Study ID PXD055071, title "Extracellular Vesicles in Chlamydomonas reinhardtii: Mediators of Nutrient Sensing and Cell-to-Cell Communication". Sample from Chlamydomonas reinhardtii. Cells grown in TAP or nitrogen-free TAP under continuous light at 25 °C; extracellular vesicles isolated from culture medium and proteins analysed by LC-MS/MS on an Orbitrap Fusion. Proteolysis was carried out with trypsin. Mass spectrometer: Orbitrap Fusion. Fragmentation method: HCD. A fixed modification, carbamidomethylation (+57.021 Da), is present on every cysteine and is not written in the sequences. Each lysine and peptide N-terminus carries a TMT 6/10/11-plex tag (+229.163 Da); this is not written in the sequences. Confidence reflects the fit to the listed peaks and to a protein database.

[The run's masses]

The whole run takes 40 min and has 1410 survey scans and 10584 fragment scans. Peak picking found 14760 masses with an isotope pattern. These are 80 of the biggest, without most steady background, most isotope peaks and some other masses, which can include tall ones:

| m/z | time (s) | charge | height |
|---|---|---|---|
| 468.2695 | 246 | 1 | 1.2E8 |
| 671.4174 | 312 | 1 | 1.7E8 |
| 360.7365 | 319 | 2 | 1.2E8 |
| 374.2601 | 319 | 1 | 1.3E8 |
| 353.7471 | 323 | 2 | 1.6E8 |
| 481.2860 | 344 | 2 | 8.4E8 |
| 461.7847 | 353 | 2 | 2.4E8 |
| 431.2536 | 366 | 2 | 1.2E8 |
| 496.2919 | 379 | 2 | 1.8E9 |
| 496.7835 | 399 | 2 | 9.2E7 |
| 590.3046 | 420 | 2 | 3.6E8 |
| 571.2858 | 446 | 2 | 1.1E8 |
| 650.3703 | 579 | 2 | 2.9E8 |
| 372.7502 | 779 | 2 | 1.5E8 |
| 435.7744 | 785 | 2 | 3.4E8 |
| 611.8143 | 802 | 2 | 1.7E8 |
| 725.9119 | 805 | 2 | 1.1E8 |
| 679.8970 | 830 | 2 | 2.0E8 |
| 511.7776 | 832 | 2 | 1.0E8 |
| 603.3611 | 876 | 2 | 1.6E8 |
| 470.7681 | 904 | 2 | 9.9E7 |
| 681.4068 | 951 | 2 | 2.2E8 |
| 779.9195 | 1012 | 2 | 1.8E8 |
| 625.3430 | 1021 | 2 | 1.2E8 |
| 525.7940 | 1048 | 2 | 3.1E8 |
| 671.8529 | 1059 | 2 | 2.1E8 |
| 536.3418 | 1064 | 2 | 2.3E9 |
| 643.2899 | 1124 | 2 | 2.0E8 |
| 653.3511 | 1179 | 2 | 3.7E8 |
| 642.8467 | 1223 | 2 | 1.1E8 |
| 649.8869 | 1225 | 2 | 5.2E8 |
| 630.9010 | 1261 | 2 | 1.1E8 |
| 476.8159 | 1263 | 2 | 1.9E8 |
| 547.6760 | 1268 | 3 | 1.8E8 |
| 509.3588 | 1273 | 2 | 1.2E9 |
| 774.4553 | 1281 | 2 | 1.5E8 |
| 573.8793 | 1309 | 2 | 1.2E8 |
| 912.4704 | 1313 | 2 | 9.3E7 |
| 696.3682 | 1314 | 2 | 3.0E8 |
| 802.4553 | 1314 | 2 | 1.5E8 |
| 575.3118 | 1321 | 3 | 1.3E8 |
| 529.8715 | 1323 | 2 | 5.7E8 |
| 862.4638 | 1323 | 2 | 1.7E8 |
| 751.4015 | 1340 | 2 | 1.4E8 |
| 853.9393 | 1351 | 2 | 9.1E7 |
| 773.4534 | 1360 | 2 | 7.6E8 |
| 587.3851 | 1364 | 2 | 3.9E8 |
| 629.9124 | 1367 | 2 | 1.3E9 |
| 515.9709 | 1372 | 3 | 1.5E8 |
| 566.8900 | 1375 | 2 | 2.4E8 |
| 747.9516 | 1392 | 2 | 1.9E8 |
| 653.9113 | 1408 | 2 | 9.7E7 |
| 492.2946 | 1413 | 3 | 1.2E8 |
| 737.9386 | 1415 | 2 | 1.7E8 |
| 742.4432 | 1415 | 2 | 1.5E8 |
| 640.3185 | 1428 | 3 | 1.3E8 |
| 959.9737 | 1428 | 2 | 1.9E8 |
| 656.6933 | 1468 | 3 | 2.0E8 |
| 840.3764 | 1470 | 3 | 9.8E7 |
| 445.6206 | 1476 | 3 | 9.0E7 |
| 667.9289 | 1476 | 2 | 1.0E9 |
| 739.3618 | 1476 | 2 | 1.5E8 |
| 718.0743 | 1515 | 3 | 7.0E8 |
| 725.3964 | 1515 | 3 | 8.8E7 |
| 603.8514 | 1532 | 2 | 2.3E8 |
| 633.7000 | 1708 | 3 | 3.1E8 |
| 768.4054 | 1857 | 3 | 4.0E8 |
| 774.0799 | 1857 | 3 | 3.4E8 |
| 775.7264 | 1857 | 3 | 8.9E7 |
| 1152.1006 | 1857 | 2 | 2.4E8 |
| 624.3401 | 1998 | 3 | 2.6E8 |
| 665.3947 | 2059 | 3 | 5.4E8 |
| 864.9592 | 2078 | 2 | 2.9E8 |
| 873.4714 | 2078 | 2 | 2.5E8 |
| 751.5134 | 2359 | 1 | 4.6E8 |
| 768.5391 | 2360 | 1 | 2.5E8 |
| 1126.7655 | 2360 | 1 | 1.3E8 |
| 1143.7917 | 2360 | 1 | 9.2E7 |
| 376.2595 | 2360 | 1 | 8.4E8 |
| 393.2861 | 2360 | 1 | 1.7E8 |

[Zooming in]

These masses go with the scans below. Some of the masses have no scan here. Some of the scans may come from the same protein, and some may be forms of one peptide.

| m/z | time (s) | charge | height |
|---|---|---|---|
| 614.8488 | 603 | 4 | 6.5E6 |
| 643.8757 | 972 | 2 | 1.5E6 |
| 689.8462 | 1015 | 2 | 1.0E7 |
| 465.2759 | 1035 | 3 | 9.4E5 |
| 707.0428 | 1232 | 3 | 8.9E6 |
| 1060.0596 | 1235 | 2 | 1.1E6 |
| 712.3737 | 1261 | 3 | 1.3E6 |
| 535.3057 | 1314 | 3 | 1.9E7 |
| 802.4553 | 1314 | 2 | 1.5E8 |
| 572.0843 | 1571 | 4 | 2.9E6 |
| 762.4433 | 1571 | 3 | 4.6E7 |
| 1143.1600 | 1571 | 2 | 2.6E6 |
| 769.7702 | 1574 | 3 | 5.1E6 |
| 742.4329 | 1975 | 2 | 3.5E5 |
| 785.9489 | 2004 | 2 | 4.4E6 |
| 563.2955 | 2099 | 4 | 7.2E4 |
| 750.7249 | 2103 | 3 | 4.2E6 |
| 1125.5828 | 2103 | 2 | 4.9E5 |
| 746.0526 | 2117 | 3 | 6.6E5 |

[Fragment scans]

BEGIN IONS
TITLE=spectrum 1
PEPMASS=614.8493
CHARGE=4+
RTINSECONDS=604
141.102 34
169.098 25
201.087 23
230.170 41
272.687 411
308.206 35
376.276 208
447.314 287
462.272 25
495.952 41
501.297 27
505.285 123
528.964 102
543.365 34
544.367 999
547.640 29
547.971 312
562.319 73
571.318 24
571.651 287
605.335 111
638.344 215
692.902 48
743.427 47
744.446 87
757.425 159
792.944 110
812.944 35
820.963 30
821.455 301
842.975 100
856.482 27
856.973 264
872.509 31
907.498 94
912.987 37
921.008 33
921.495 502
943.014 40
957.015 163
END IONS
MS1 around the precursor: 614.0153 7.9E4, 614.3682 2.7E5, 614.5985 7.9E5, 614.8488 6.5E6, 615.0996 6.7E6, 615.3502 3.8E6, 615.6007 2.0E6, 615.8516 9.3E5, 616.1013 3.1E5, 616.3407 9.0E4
Shortlist: {"RDEKPATQEAGAEAPAK": "99%"}
Labelled peaks:
- 141.102: internal PA-CO
- 169.098: internal PA
- 201.087: internal EA
- 230.170: cleaved tag
- 272.687: y3(2+)
- 308.206: y4(2+)
- 376.276: y1
- 447.314: y2
- 462.272: b8(3+)
- 501.297: b2
- 505.285: b9(3+)
- 528.964: b10(3+)
- 544.367: y3
- 547.971: b11(3+)
- 571.651: b12(3+)
- 638.344: b14(3+)
- 692.902: b8(2+)
- 744.446: y5
- 757.425: b9(2+)
- 792.944: b10(2+)
- 812.944: b11-NH3(2+)
- 821.455: b11(2+)
- 856.973: b12(2+)
- 872.509: y7
- 912.987: b13-NH3(2+)
- 921.495: b13(2+)
- 957.015: b14(2+)

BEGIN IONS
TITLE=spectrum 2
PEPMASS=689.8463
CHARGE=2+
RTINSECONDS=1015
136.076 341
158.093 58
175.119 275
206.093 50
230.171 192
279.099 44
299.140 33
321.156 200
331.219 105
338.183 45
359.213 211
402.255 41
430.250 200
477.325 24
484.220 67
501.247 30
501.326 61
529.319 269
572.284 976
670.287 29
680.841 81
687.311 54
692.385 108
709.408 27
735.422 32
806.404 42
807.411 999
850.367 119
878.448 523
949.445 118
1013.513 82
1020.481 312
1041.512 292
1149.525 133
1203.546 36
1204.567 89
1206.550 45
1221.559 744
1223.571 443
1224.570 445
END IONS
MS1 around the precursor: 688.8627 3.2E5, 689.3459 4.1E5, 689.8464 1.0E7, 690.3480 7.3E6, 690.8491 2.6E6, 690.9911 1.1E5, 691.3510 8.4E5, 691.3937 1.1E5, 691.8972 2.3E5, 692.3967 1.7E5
Shortlist: {"EAVYDAYYR": "99%"}
Labelled peaks:
- 136.076: imm. Y
- 158.093: y1-NH3
- 175.119: y1
- 230.171: cleaved tag
- 279.099: internal YD
- 321.156: y2-NH3
- 331.219: a1
- 338.183: y2
- 359.213: b1
- 402.255: a2
- 430.250: b2
- 484.220: y3-NH3
- 501.247: y3
- 501.326: a3
- 529.319: b3
- 572.284: y4
- 670.287: y5-NH3
- 680.841: precursor-H2O(2+)
- 687.311: y5
- 692.385: b4
- 807.411: b5
- 850.367: y6
- 878.448: b6
- 949.445: y7
- 1013.513: a7
- 1020.481: y8
- 1041.512: b7
- 1204.567: b8

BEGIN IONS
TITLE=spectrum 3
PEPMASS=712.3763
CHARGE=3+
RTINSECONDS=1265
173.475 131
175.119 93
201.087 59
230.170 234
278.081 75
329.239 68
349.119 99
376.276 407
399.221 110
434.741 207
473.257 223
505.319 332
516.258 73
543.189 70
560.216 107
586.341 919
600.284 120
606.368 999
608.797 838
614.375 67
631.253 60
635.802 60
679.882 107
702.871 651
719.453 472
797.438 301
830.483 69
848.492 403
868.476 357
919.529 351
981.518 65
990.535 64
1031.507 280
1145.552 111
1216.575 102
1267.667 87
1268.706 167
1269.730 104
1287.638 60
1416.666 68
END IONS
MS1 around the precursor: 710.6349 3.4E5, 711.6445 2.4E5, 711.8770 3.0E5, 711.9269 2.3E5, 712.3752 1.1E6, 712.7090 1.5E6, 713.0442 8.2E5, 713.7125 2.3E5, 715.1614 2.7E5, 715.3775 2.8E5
Shortlist: {"QDLPNAM[Dioxidation]NAAEITEK": "90%"}
Labelled peaks:
- 201.087: internal AE
- 230.170: cleaved tag
- 278.081: internal M[Dioxidation]N
- 349.119: internal NAM[Dioxidation]
- 376.276: y1
- 473.257: b2
- 505.319: y2
- 560.216: internal PNAM[Dioxidation]N
- 586.341: b3
- 606.368: y3
- 631.253: internal PNAM[Dioxidation]NA
- 719.453: y4
- 797.438: b5
- 830.483: y5-H2O
- 848.492: y5
- 868.476: b6
- 919.529: y6
- 1031.507: b7
- 1145.552: b8
- 1216.575: b9
- 1416.666: b11

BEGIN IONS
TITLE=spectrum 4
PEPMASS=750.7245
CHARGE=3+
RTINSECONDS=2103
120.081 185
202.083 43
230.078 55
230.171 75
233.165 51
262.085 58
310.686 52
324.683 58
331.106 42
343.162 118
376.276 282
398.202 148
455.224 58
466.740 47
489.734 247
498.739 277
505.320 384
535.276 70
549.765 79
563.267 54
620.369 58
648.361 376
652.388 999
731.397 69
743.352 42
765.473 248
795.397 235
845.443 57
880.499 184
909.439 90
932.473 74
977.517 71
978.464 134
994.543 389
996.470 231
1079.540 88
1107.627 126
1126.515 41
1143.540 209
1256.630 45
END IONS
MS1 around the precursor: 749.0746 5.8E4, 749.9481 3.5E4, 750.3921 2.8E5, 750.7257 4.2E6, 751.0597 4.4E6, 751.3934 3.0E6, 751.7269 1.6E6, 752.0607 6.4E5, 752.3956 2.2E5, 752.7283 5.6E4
Shortlist: {"AM[Oxidation]SIM[Oxidation]NSFINDIFEK": "99%"}
Labelled peaks:
- 120.081: imm. F
- 202.083: internal NS
- 230.078: internal ND
- 230.171: cleaved tag
- 262.085: internal M[Oxidation]N
- 343.162: internal IND
- 376.276: y1
- 505.320: y2
- 535.276: b3
- 620.369: a4
- 648.361: b4
- 652.388: y3
- 731.397: b5-CH4SO
- 765.473: y4
- 795.397: b5
- 845.443: b6-CH4SO
- 880.499: y5
- 909.439: b6
- 932.473: b7-CH4SO
- 977.517: y6-NH3
- 978.464: b7-H2O
- 994.543: y6
- 996.470: b7
- 1079.540: b8-CH4SO
- 1107.627: y7
- 1126.515: b8-NH3
- 1143.540: b8
- 1256.630: b9

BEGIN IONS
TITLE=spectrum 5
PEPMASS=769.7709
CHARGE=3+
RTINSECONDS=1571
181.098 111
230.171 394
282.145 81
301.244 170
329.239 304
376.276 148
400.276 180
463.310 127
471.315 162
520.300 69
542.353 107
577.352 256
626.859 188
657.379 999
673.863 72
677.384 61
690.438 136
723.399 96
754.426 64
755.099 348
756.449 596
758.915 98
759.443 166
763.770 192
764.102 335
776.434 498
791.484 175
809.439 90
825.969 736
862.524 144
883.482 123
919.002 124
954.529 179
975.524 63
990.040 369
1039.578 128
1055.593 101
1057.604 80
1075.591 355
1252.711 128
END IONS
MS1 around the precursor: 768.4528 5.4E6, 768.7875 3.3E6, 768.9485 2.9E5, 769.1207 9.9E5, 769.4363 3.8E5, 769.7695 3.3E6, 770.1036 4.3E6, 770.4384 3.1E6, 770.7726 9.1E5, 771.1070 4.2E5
Shortlist: unknown

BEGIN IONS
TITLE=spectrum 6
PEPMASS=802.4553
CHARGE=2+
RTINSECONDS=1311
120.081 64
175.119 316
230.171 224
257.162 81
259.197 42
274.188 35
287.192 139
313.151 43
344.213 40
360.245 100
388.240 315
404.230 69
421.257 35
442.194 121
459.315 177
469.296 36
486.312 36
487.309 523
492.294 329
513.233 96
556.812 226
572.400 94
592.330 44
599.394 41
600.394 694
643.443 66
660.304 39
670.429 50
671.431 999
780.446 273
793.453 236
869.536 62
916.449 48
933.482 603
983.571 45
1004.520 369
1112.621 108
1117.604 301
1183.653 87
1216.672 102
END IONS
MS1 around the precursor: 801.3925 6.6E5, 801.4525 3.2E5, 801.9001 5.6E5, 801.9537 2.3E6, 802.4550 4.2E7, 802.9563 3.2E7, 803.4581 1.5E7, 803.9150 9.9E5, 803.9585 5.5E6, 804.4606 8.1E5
Shortlist: {"GTVLAPTNEAFVR": "99%"}
Labelled peaks:
- 120.081: imm. F
- 175.119: y1
- 230.171: cleaved tag
- 257.162: y2-NH3
- 259.197: a1
- 274.188: y2
- 287.192: b1
- 313.151: internal PTN
- 360.245: a2
- 388.240: b2
- 404.230: y3-NH3
- 421.257: y3
- 442.194: internal PTNE
- 459.315: a3
- 469.296: b3-H2O
- 487.309: b3
- 492.294: y4
- 513.233: internal PTNEA
- 572.400: a4
- 600.394: b4
- 660.304: internal PTNEAF
- 671.431: b5
- 793.453: precursor-H2O(2+)
- 869.536: b7
- 916.449: y8-NH3
- 933.482: y8
- 983.571: b8
- 1004.520: y9
- 1112.621: b9
- 1117.604: y10
- 1183.653: b10
- 1216.672: y11

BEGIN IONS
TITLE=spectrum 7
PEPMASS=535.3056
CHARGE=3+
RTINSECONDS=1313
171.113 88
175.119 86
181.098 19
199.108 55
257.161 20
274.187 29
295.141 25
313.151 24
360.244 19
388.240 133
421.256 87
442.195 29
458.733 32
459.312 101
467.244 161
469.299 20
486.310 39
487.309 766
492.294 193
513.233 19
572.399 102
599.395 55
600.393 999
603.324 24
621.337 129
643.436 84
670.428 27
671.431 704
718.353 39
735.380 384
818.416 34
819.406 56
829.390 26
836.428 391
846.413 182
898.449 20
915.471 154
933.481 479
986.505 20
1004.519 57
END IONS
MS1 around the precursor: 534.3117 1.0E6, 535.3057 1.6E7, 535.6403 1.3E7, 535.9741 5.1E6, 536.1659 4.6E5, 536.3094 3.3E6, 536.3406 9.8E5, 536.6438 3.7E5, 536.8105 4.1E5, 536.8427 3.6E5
The same neutral mass as scan 6, in a different charge state and at about the same time. Recurring here: scan 6's b4, b5, y1, y2, y3, y4, y8 and y9.
Shortlist: {"GTVLAPTNEAFVR": "99%"}
Labelled peaks:
- 171.113: internal PT-CO
- 175.119: y1
- 181.098: internal PT-H2O
- 199.108: internal PT
- 257.161: y2-NH3
- 274.187: y2
- 295.141: internal PTN-H2O
- 313.151: internal PTN
- 360.244: a2
- 388.240: b2
- 421.256: y3
- 442.195: internal PTNE
- 458.733: y8-NH3(2+)
- 459.312: a3
- 467.244: y8(2+)
- 469.299: b3-H2O
- 487.309: b3
- 492.294: y4
- 513.233: internal PTNEA
- 572.399: a4
- 600.393: b4
- 603.324: y5-H2O
- 621.337: y5
- 643.436: a5
- 671.431: b5
- 718.353: y6-NH3
- 735.380: y6
- 818.416: y7-H2O
- 819.406: y7-NH3
- 836.428: y7
- 915.471: y8-H2O
- 933.481: y8
- 986.505: y9-H2O
- 1004.519: y9

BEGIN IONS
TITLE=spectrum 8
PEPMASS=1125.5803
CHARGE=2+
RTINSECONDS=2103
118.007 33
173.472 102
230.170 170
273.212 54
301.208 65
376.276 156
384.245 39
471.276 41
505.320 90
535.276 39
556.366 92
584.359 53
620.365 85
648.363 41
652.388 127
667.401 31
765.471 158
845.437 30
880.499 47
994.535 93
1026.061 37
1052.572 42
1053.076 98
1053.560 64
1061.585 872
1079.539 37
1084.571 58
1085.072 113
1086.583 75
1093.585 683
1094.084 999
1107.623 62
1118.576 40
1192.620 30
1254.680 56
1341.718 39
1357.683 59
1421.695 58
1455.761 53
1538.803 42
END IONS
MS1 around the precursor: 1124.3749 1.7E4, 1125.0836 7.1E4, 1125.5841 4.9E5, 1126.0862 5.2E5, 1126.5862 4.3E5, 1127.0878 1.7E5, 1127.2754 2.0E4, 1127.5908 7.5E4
The same neutral mass as scan 4, in a different charge state and at about the same time. Recurring here: that scan's b4, y1, y2, y3, y4, y5, y6 and y7.
Shortlist: {"AM[Oxidation]SIM[Oxidation]NSFINDIFEK": "99%"}
Labelled peaks:
- 230.170: cleaved tag
- 273.212: a1
- 301.208: b1
- 376.276: y1
- 384.245: b2-CH4SO
- 471.276: b3-CH4SO
- 505.320: y2
- 535.276: b3
- 584.359: b4-CH4SO
- 620.365: a4
- 648.363: b4
- 652.388: y3
- 765.471: y4
- 845.437: b6-CH4SO
- 880.499: y5
- 994.535: y6
- 1079.539: b8-CH4SO
- 1093.585: precursor-CH4SO(2+)
- 1094.084: precursor-CH4SO(2+) isotope
- 1107.623: y7
- 1192.620: b9-CH4SO
- 1254.680: y8
- 1341.718: y9
- 1421.695: b11-CH4SO
- 1455.761: y10
- 1538.803: y11-CH4SO

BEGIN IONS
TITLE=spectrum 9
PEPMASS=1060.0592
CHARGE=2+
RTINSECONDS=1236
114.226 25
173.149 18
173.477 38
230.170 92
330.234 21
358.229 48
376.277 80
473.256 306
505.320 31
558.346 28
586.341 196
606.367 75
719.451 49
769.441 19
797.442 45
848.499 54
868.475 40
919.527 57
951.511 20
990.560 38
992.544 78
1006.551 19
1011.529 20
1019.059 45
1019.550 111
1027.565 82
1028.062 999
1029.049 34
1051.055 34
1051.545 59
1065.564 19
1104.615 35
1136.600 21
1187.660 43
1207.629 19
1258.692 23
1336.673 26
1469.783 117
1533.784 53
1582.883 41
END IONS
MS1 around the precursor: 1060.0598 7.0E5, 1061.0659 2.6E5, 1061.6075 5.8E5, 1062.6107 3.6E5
Against scan 3, this peptide measures about 16.00 Da lighter. The peaks in common include that scan's b5, b6, y1, y2, y3, y4, y5 and y6.
Shortlist: {"QDLPNAM[Oxidation]NAAEITEK": "99%"}
Labelled peaks:
- 230.170: cleaved tag
- 330.234: a1
- 358.229: b1
- 376.277: y1
- 473.256: b2
- 505.320: y2
- 558.346: a3
- 586.341: b3
- 606.367: y3
- 719.451: y4
- 769.441: a5
- 797.442: b5
- 848.499: y5
- 868.475: b6
- 919.527: y6
- 951.511: b7-CH4SO
- 990.560: y7
- 1028.062: precursor-CH4SO(2+)
- 1051.055: precursor-H2O(2+)
- 1051.545: precursor-NH3(2+)
- 1104.615: y8
- 1136.600: b9-CH4SO
- 1207.629: b10-CH4SO
- 1258.692: y10-CH4SO
- 1336.673: b11-CH4SO
- 1469.783: y12-CH4SO
- 1533.784: y12

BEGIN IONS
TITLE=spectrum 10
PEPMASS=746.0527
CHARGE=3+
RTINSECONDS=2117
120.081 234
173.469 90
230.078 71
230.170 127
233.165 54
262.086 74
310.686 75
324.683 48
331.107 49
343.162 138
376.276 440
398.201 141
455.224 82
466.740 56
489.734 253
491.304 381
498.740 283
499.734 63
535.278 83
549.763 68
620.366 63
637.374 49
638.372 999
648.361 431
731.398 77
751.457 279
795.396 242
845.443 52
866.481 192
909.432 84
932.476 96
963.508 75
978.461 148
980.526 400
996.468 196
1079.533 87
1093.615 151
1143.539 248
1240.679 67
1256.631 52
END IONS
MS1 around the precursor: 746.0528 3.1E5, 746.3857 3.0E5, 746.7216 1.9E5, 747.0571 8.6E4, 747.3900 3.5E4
Shortlist: {"AM[Oxidation]SIM[Oxidation]NSFINDIFDK": "99%"}
Labelled peaks:
- 120.081: imm. F
- 230.078: internal ND
- 230.170: cleaved tag
- 262.086: internal M[Oxidation]N
- 310.686: y3-H2O(2+)
- 343.162: internal IND
- 376.276: y1
- 491.304: y2
- 535.278: b3
- 620.366: y3-H2O
- 638.372: y3
- 648.361: b4
- 731.398: b5-CH4SO
- 751.457: y4
- 795.396: b5
- 845.443: b6-CH4SO
- 866.481: y5
- 909.432: b6
- 932.476: b7-CH4SO
- 963.508: y6-NH3
- 978.461: b7-H2O
- 980.526: y6
- 996.468: b7
- 1093.615: y7
- 1143.539: b8
- 1240.679: y8
- 1256.631: b9

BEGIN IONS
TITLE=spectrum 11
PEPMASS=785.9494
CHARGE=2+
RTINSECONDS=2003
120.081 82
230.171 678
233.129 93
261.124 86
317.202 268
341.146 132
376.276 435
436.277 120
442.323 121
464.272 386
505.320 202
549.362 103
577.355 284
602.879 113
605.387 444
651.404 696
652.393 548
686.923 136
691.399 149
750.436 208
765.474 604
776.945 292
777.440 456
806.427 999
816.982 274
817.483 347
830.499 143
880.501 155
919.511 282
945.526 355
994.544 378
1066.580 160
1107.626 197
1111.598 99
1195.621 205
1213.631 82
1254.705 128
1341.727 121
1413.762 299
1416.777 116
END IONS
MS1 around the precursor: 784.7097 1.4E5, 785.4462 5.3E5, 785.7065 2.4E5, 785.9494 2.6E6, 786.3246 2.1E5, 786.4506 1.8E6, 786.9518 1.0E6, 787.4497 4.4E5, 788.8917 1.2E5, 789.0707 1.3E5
Compared with scan 8, the neutral mass is about 679.26 Da lighter. Shared peaks include that scan's y1, y2, y3, y4, y5, y6, y7 and y8.
Shortlist: {"SFINDIFEK": "99%"}
Labelled peaks:
- 120.081: imm. F
- 230.171: cleaved tag
- 317.202: b1
- 376.276: y1
- 436.277: a2
- 464.272: b2
- 505.320: y2
- 549.362: a3
- 577.355: b3
- 652.393: y3
- 691.399: b4
- 765.474: y4
- 776.945: precursor-H2O(2+)
- 777.440: precursor-NH3(2+)
- 806.427: b5
- 880.501: y5
- 919.511: b6
- 994.544: y6
- 1066.580: b7
- 1107.626: y7
- 1195.621: b8
- 1254.705: y8

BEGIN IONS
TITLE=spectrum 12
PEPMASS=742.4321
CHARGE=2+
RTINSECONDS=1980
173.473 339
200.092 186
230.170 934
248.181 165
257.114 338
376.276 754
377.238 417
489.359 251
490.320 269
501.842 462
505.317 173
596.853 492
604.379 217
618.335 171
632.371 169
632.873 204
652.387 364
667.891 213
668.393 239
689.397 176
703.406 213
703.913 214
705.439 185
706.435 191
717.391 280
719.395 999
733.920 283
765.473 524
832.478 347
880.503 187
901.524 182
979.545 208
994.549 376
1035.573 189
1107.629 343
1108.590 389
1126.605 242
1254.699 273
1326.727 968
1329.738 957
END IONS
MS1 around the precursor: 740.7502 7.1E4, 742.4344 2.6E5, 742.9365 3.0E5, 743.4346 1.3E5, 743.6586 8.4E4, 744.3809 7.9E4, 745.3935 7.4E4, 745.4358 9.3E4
Compared with scan 11, the neutral mass is about 87.03 Da lighter. Shared peaks include that scan's y1, y2, y3, y4, y5, y6 and y7. Moved by the same mass: scan 11's b2 to 377.238 (b1 here), b3 to 490.320 (b2 here), b5 to 719.395 (b4 here), b6 to 832.478 (b5 here), b7 to 979.545 (b6 here).
Shortlist: {"FINDIFEK": "99%"}
Labelled peaks:
- 230.170: cleaved tag
- 376.276: y1
- 377.238: b1
- 490.320: b2
- 505.317: y2
- 652.387: y3
- 719.395: b4
- 733.920: precursor-NH3(2+)
- 765.473: y4
- 832.478: b5
- 880.503: y5
- 979.545: b6
- 994.549: y6
- 1107.629: y7
- 1108.590: b7

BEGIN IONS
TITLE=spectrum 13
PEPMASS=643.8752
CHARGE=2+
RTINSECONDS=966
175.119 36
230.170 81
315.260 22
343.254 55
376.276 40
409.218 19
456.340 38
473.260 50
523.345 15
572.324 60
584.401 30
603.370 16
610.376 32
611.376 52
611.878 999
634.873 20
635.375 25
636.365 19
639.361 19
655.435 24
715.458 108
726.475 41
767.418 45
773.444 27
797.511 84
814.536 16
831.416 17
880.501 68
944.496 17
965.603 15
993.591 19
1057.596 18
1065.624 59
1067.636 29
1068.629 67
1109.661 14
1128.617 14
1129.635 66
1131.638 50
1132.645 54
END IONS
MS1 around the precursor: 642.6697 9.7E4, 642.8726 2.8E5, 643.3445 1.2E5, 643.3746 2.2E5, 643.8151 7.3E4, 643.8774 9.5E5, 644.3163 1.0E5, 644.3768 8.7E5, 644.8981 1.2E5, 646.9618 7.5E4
Shortlist: {"LIQAAAPAM[Oxidation]R": "99%"}
Labelled peaks:
- 175.119: y1
- 230.170: cleaved tag
- 315.260: a1
- 343.254: b1
- 456.340: b2
- 584.401: b3
- 611.878: precursor-CH4SO(2+)
- 634.873: precursor-H2O(2+)
- 635.375: precursor-H2O(2+) isotope
- 639.361: y7-CH4SO
- 655.435: b4
- 726.475: b5
- 767.418: y8-CH4SO
- 797.511: b6
- 831.416: y8
- 880.501: y9-CH4SO
- 944.496: y9
- 965.603: b8

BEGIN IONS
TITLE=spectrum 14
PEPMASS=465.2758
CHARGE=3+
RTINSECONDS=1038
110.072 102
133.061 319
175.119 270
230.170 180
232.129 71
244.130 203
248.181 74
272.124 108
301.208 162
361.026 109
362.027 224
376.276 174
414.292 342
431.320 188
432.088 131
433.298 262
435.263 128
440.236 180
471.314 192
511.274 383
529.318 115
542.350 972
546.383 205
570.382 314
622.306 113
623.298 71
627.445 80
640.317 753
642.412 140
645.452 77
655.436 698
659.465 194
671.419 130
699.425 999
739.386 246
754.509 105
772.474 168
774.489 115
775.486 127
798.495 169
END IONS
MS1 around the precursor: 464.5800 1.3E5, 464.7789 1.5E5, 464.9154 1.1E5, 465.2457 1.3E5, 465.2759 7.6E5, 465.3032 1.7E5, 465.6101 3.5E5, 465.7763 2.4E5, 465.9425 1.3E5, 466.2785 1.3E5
Shortlist: {"ALQLVEAGHAR": "99%"}
Labelled peaks:
- 110.072: imm. H
- 175.119: y1
- 230.170: cleaved tag
- 301.208: b1
- 414.292: b2
- 440.236: y4
- 511.274: y5
- 542.350: b3
- 622.306: y6-H2O
- 627.445: a4
- 640.317: y6
- 655.436: b4
- 739.386: y7
- 754.509: b5

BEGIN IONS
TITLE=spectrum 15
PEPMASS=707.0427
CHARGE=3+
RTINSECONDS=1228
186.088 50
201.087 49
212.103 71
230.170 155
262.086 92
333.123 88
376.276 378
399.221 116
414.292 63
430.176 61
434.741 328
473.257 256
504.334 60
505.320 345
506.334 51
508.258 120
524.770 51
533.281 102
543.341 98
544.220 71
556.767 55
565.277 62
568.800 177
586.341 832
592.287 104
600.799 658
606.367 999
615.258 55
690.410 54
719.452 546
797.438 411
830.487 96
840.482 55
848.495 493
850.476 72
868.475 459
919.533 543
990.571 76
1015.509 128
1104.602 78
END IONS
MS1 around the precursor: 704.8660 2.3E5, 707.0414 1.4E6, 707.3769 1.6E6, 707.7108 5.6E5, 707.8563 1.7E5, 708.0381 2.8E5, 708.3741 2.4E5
Same neutral mass as scan 9, at another charge and at about the same time. The peaks in common include that scan's y1, y2, y3, y4, y5, y6, y7 and y8.
Shortlist: {"QDLPNAM[Oxidation]NAAEITEK": "99%"}
Labelled peaks:
- 186.088: internal NA
- 201.087: internal AE
- 212.103: internal PN
- 230.170: cleaved tag
- 262.086: internal M[Oxidation]N
- 333.123: internal NAM[Oxidation]
- 376.276: y1
- 430.176: internal PNAM[Oxidation]
- 473.257: b2
- 505.320: y2
- 544.220: internal PNAM[Oxidation]N
- 586.341: b3
- 606.367: y3
- 615.258: internal PNAM[Oxidation]NA
- 719.452: y4
- 797.438: b5
- 830.487: y5-H2O
- 840.482: a6
- 848.495: y5
- 868.475: b6
- 919.533: y6
- 990.571: y7
- 1015.509: b7
- 1104.602: y8

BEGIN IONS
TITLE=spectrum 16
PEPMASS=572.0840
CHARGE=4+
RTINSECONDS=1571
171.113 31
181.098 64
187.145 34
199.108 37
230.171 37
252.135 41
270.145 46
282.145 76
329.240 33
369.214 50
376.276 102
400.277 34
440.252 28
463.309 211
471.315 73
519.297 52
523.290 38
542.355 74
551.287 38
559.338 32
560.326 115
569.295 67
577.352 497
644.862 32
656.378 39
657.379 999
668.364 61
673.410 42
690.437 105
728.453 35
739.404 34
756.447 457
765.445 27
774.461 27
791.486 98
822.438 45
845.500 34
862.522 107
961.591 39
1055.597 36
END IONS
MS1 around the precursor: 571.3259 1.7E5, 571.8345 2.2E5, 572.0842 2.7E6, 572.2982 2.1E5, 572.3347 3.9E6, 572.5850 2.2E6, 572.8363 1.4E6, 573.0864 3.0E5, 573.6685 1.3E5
Shortlist: {"VAAADVPTTPTAVATLNSK": "99%"}
Labelled peaks:
- 171.113: internal AV
- 181.098: internal PT-H2O
- 199.108: internal PT
- 230.171: cleaved tag
- 252.135: internal PTA-H2O
- 270.145: internal PTA
- 329.240: b1
- 369.214: internal PTAV
- 376.276: y1
- 400.277: b2
- 440.252: internal PTAVA
- 463.309: y2
- 471.315: b3
- 542.355: b4
- 559.338: y3-H2O
- 560.326: y3-NH3
- 569.295: internal PTTPTA
- 577.352: y3
- 657.379: b5
- 673.410: y4-NH3
- 690.437: y4
- 728.453: a6
- 756.447: b6
- 765.445: y13(2+)
- 774.461: y5-NH3
- 791.486: y5
- 845.500: y6-NH3
- 862.522: y6
- 961.591: y7
- 1055.597: b9

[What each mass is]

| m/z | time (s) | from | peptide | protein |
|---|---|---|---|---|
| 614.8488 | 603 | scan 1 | RDEKPATQEAGAEAPAK | a variant or close relative of Histone H2B.3 (P54346) |
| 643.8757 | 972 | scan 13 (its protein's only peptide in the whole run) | LIQAAAPAM[Oxidation]R | Uncharacterized protein (A8JBX4) (rests on one peptide) |
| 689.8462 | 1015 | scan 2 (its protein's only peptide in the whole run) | EAVYDAYYR | Band 7 domain-containing protein (A0A2K3CW89) (rests on one peptide) |
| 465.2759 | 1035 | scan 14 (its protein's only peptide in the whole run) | ALQLVEAGHAR | EGF-like domain-containing protein (A0A2K3CW78) (rests on one peptide) |
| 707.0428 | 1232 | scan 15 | QDLPNAM[Oxidation]NAAEITEK | ADP-ribosylation factor (A8IL29) |
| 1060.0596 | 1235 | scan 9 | QDLPNAM[Oxidation]NAAEITEK | ADP-ribosylation factor (A8IL29) |
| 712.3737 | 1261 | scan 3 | QDLPNAM[Dioxidation]NAAEITEK | ADP-ribosylation factor (A8IL29) |
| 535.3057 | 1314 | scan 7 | GTVLAPTNEAFVR | FAS1 domain-containing protein (A8JDR9) |
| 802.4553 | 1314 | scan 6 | GTVLAPTNEAFVR | FAS1 domain-containing protein (A8JDR9) |
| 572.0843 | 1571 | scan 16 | VAAADVPTTPTAVATLNSK | FAS1 domain-containing protein (A8JDR9) |
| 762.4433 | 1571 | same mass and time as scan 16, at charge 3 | VAAADVPTTPTAVATLNSK | FAS1 domain-containing protein (A8JDR9) |
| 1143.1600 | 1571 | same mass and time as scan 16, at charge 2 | VAAADVPTTPTAVATLNSK | FAS1 domain-containing protein (A8JDR9) |
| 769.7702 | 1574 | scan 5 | no label | - |
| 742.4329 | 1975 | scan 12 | FINDIFEK | Histone H2B.3 (P54346) (or a close relative) |
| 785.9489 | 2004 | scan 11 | SFINDIFEK | Histone H2B.3 (P54346) (or a close relative) |
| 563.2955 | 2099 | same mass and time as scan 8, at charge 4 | AM[Oxidation]SIM[Oxidation]NSFINDIFEK | Histone H2B.3 (P54346) (or a close relative) |
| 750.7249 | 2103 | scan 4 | AM[Oxidation]SIM[Oxidation]NSFINDIFEK | Histone H2B.3 (P54346) (or a close relative) |
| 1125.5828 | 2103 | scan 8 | AM[Oxidation]SIM[Oxidation]NSFINDIFEK | Histone H2B.3 (P54346) (or a close relative) |
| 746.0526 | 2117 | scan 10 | AM[Oxidation]SIM[Oxidation]NSFINDIFDK | a variant or close relative of Histone H2B.3 (P54346) |

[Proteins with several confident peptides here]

- Scans 1, 4, 8, 10, 11 and 12: 5 peptides of Histone H2B.3 (P54346) or of its close relatives.
- Scans 6, 7 and 16: 2 peptides of FAS1 domain-containing protein (CHLRE_12g492600v5, A8JDR9). These scans cover residues 245-263 and 358-370 of its 521 residues.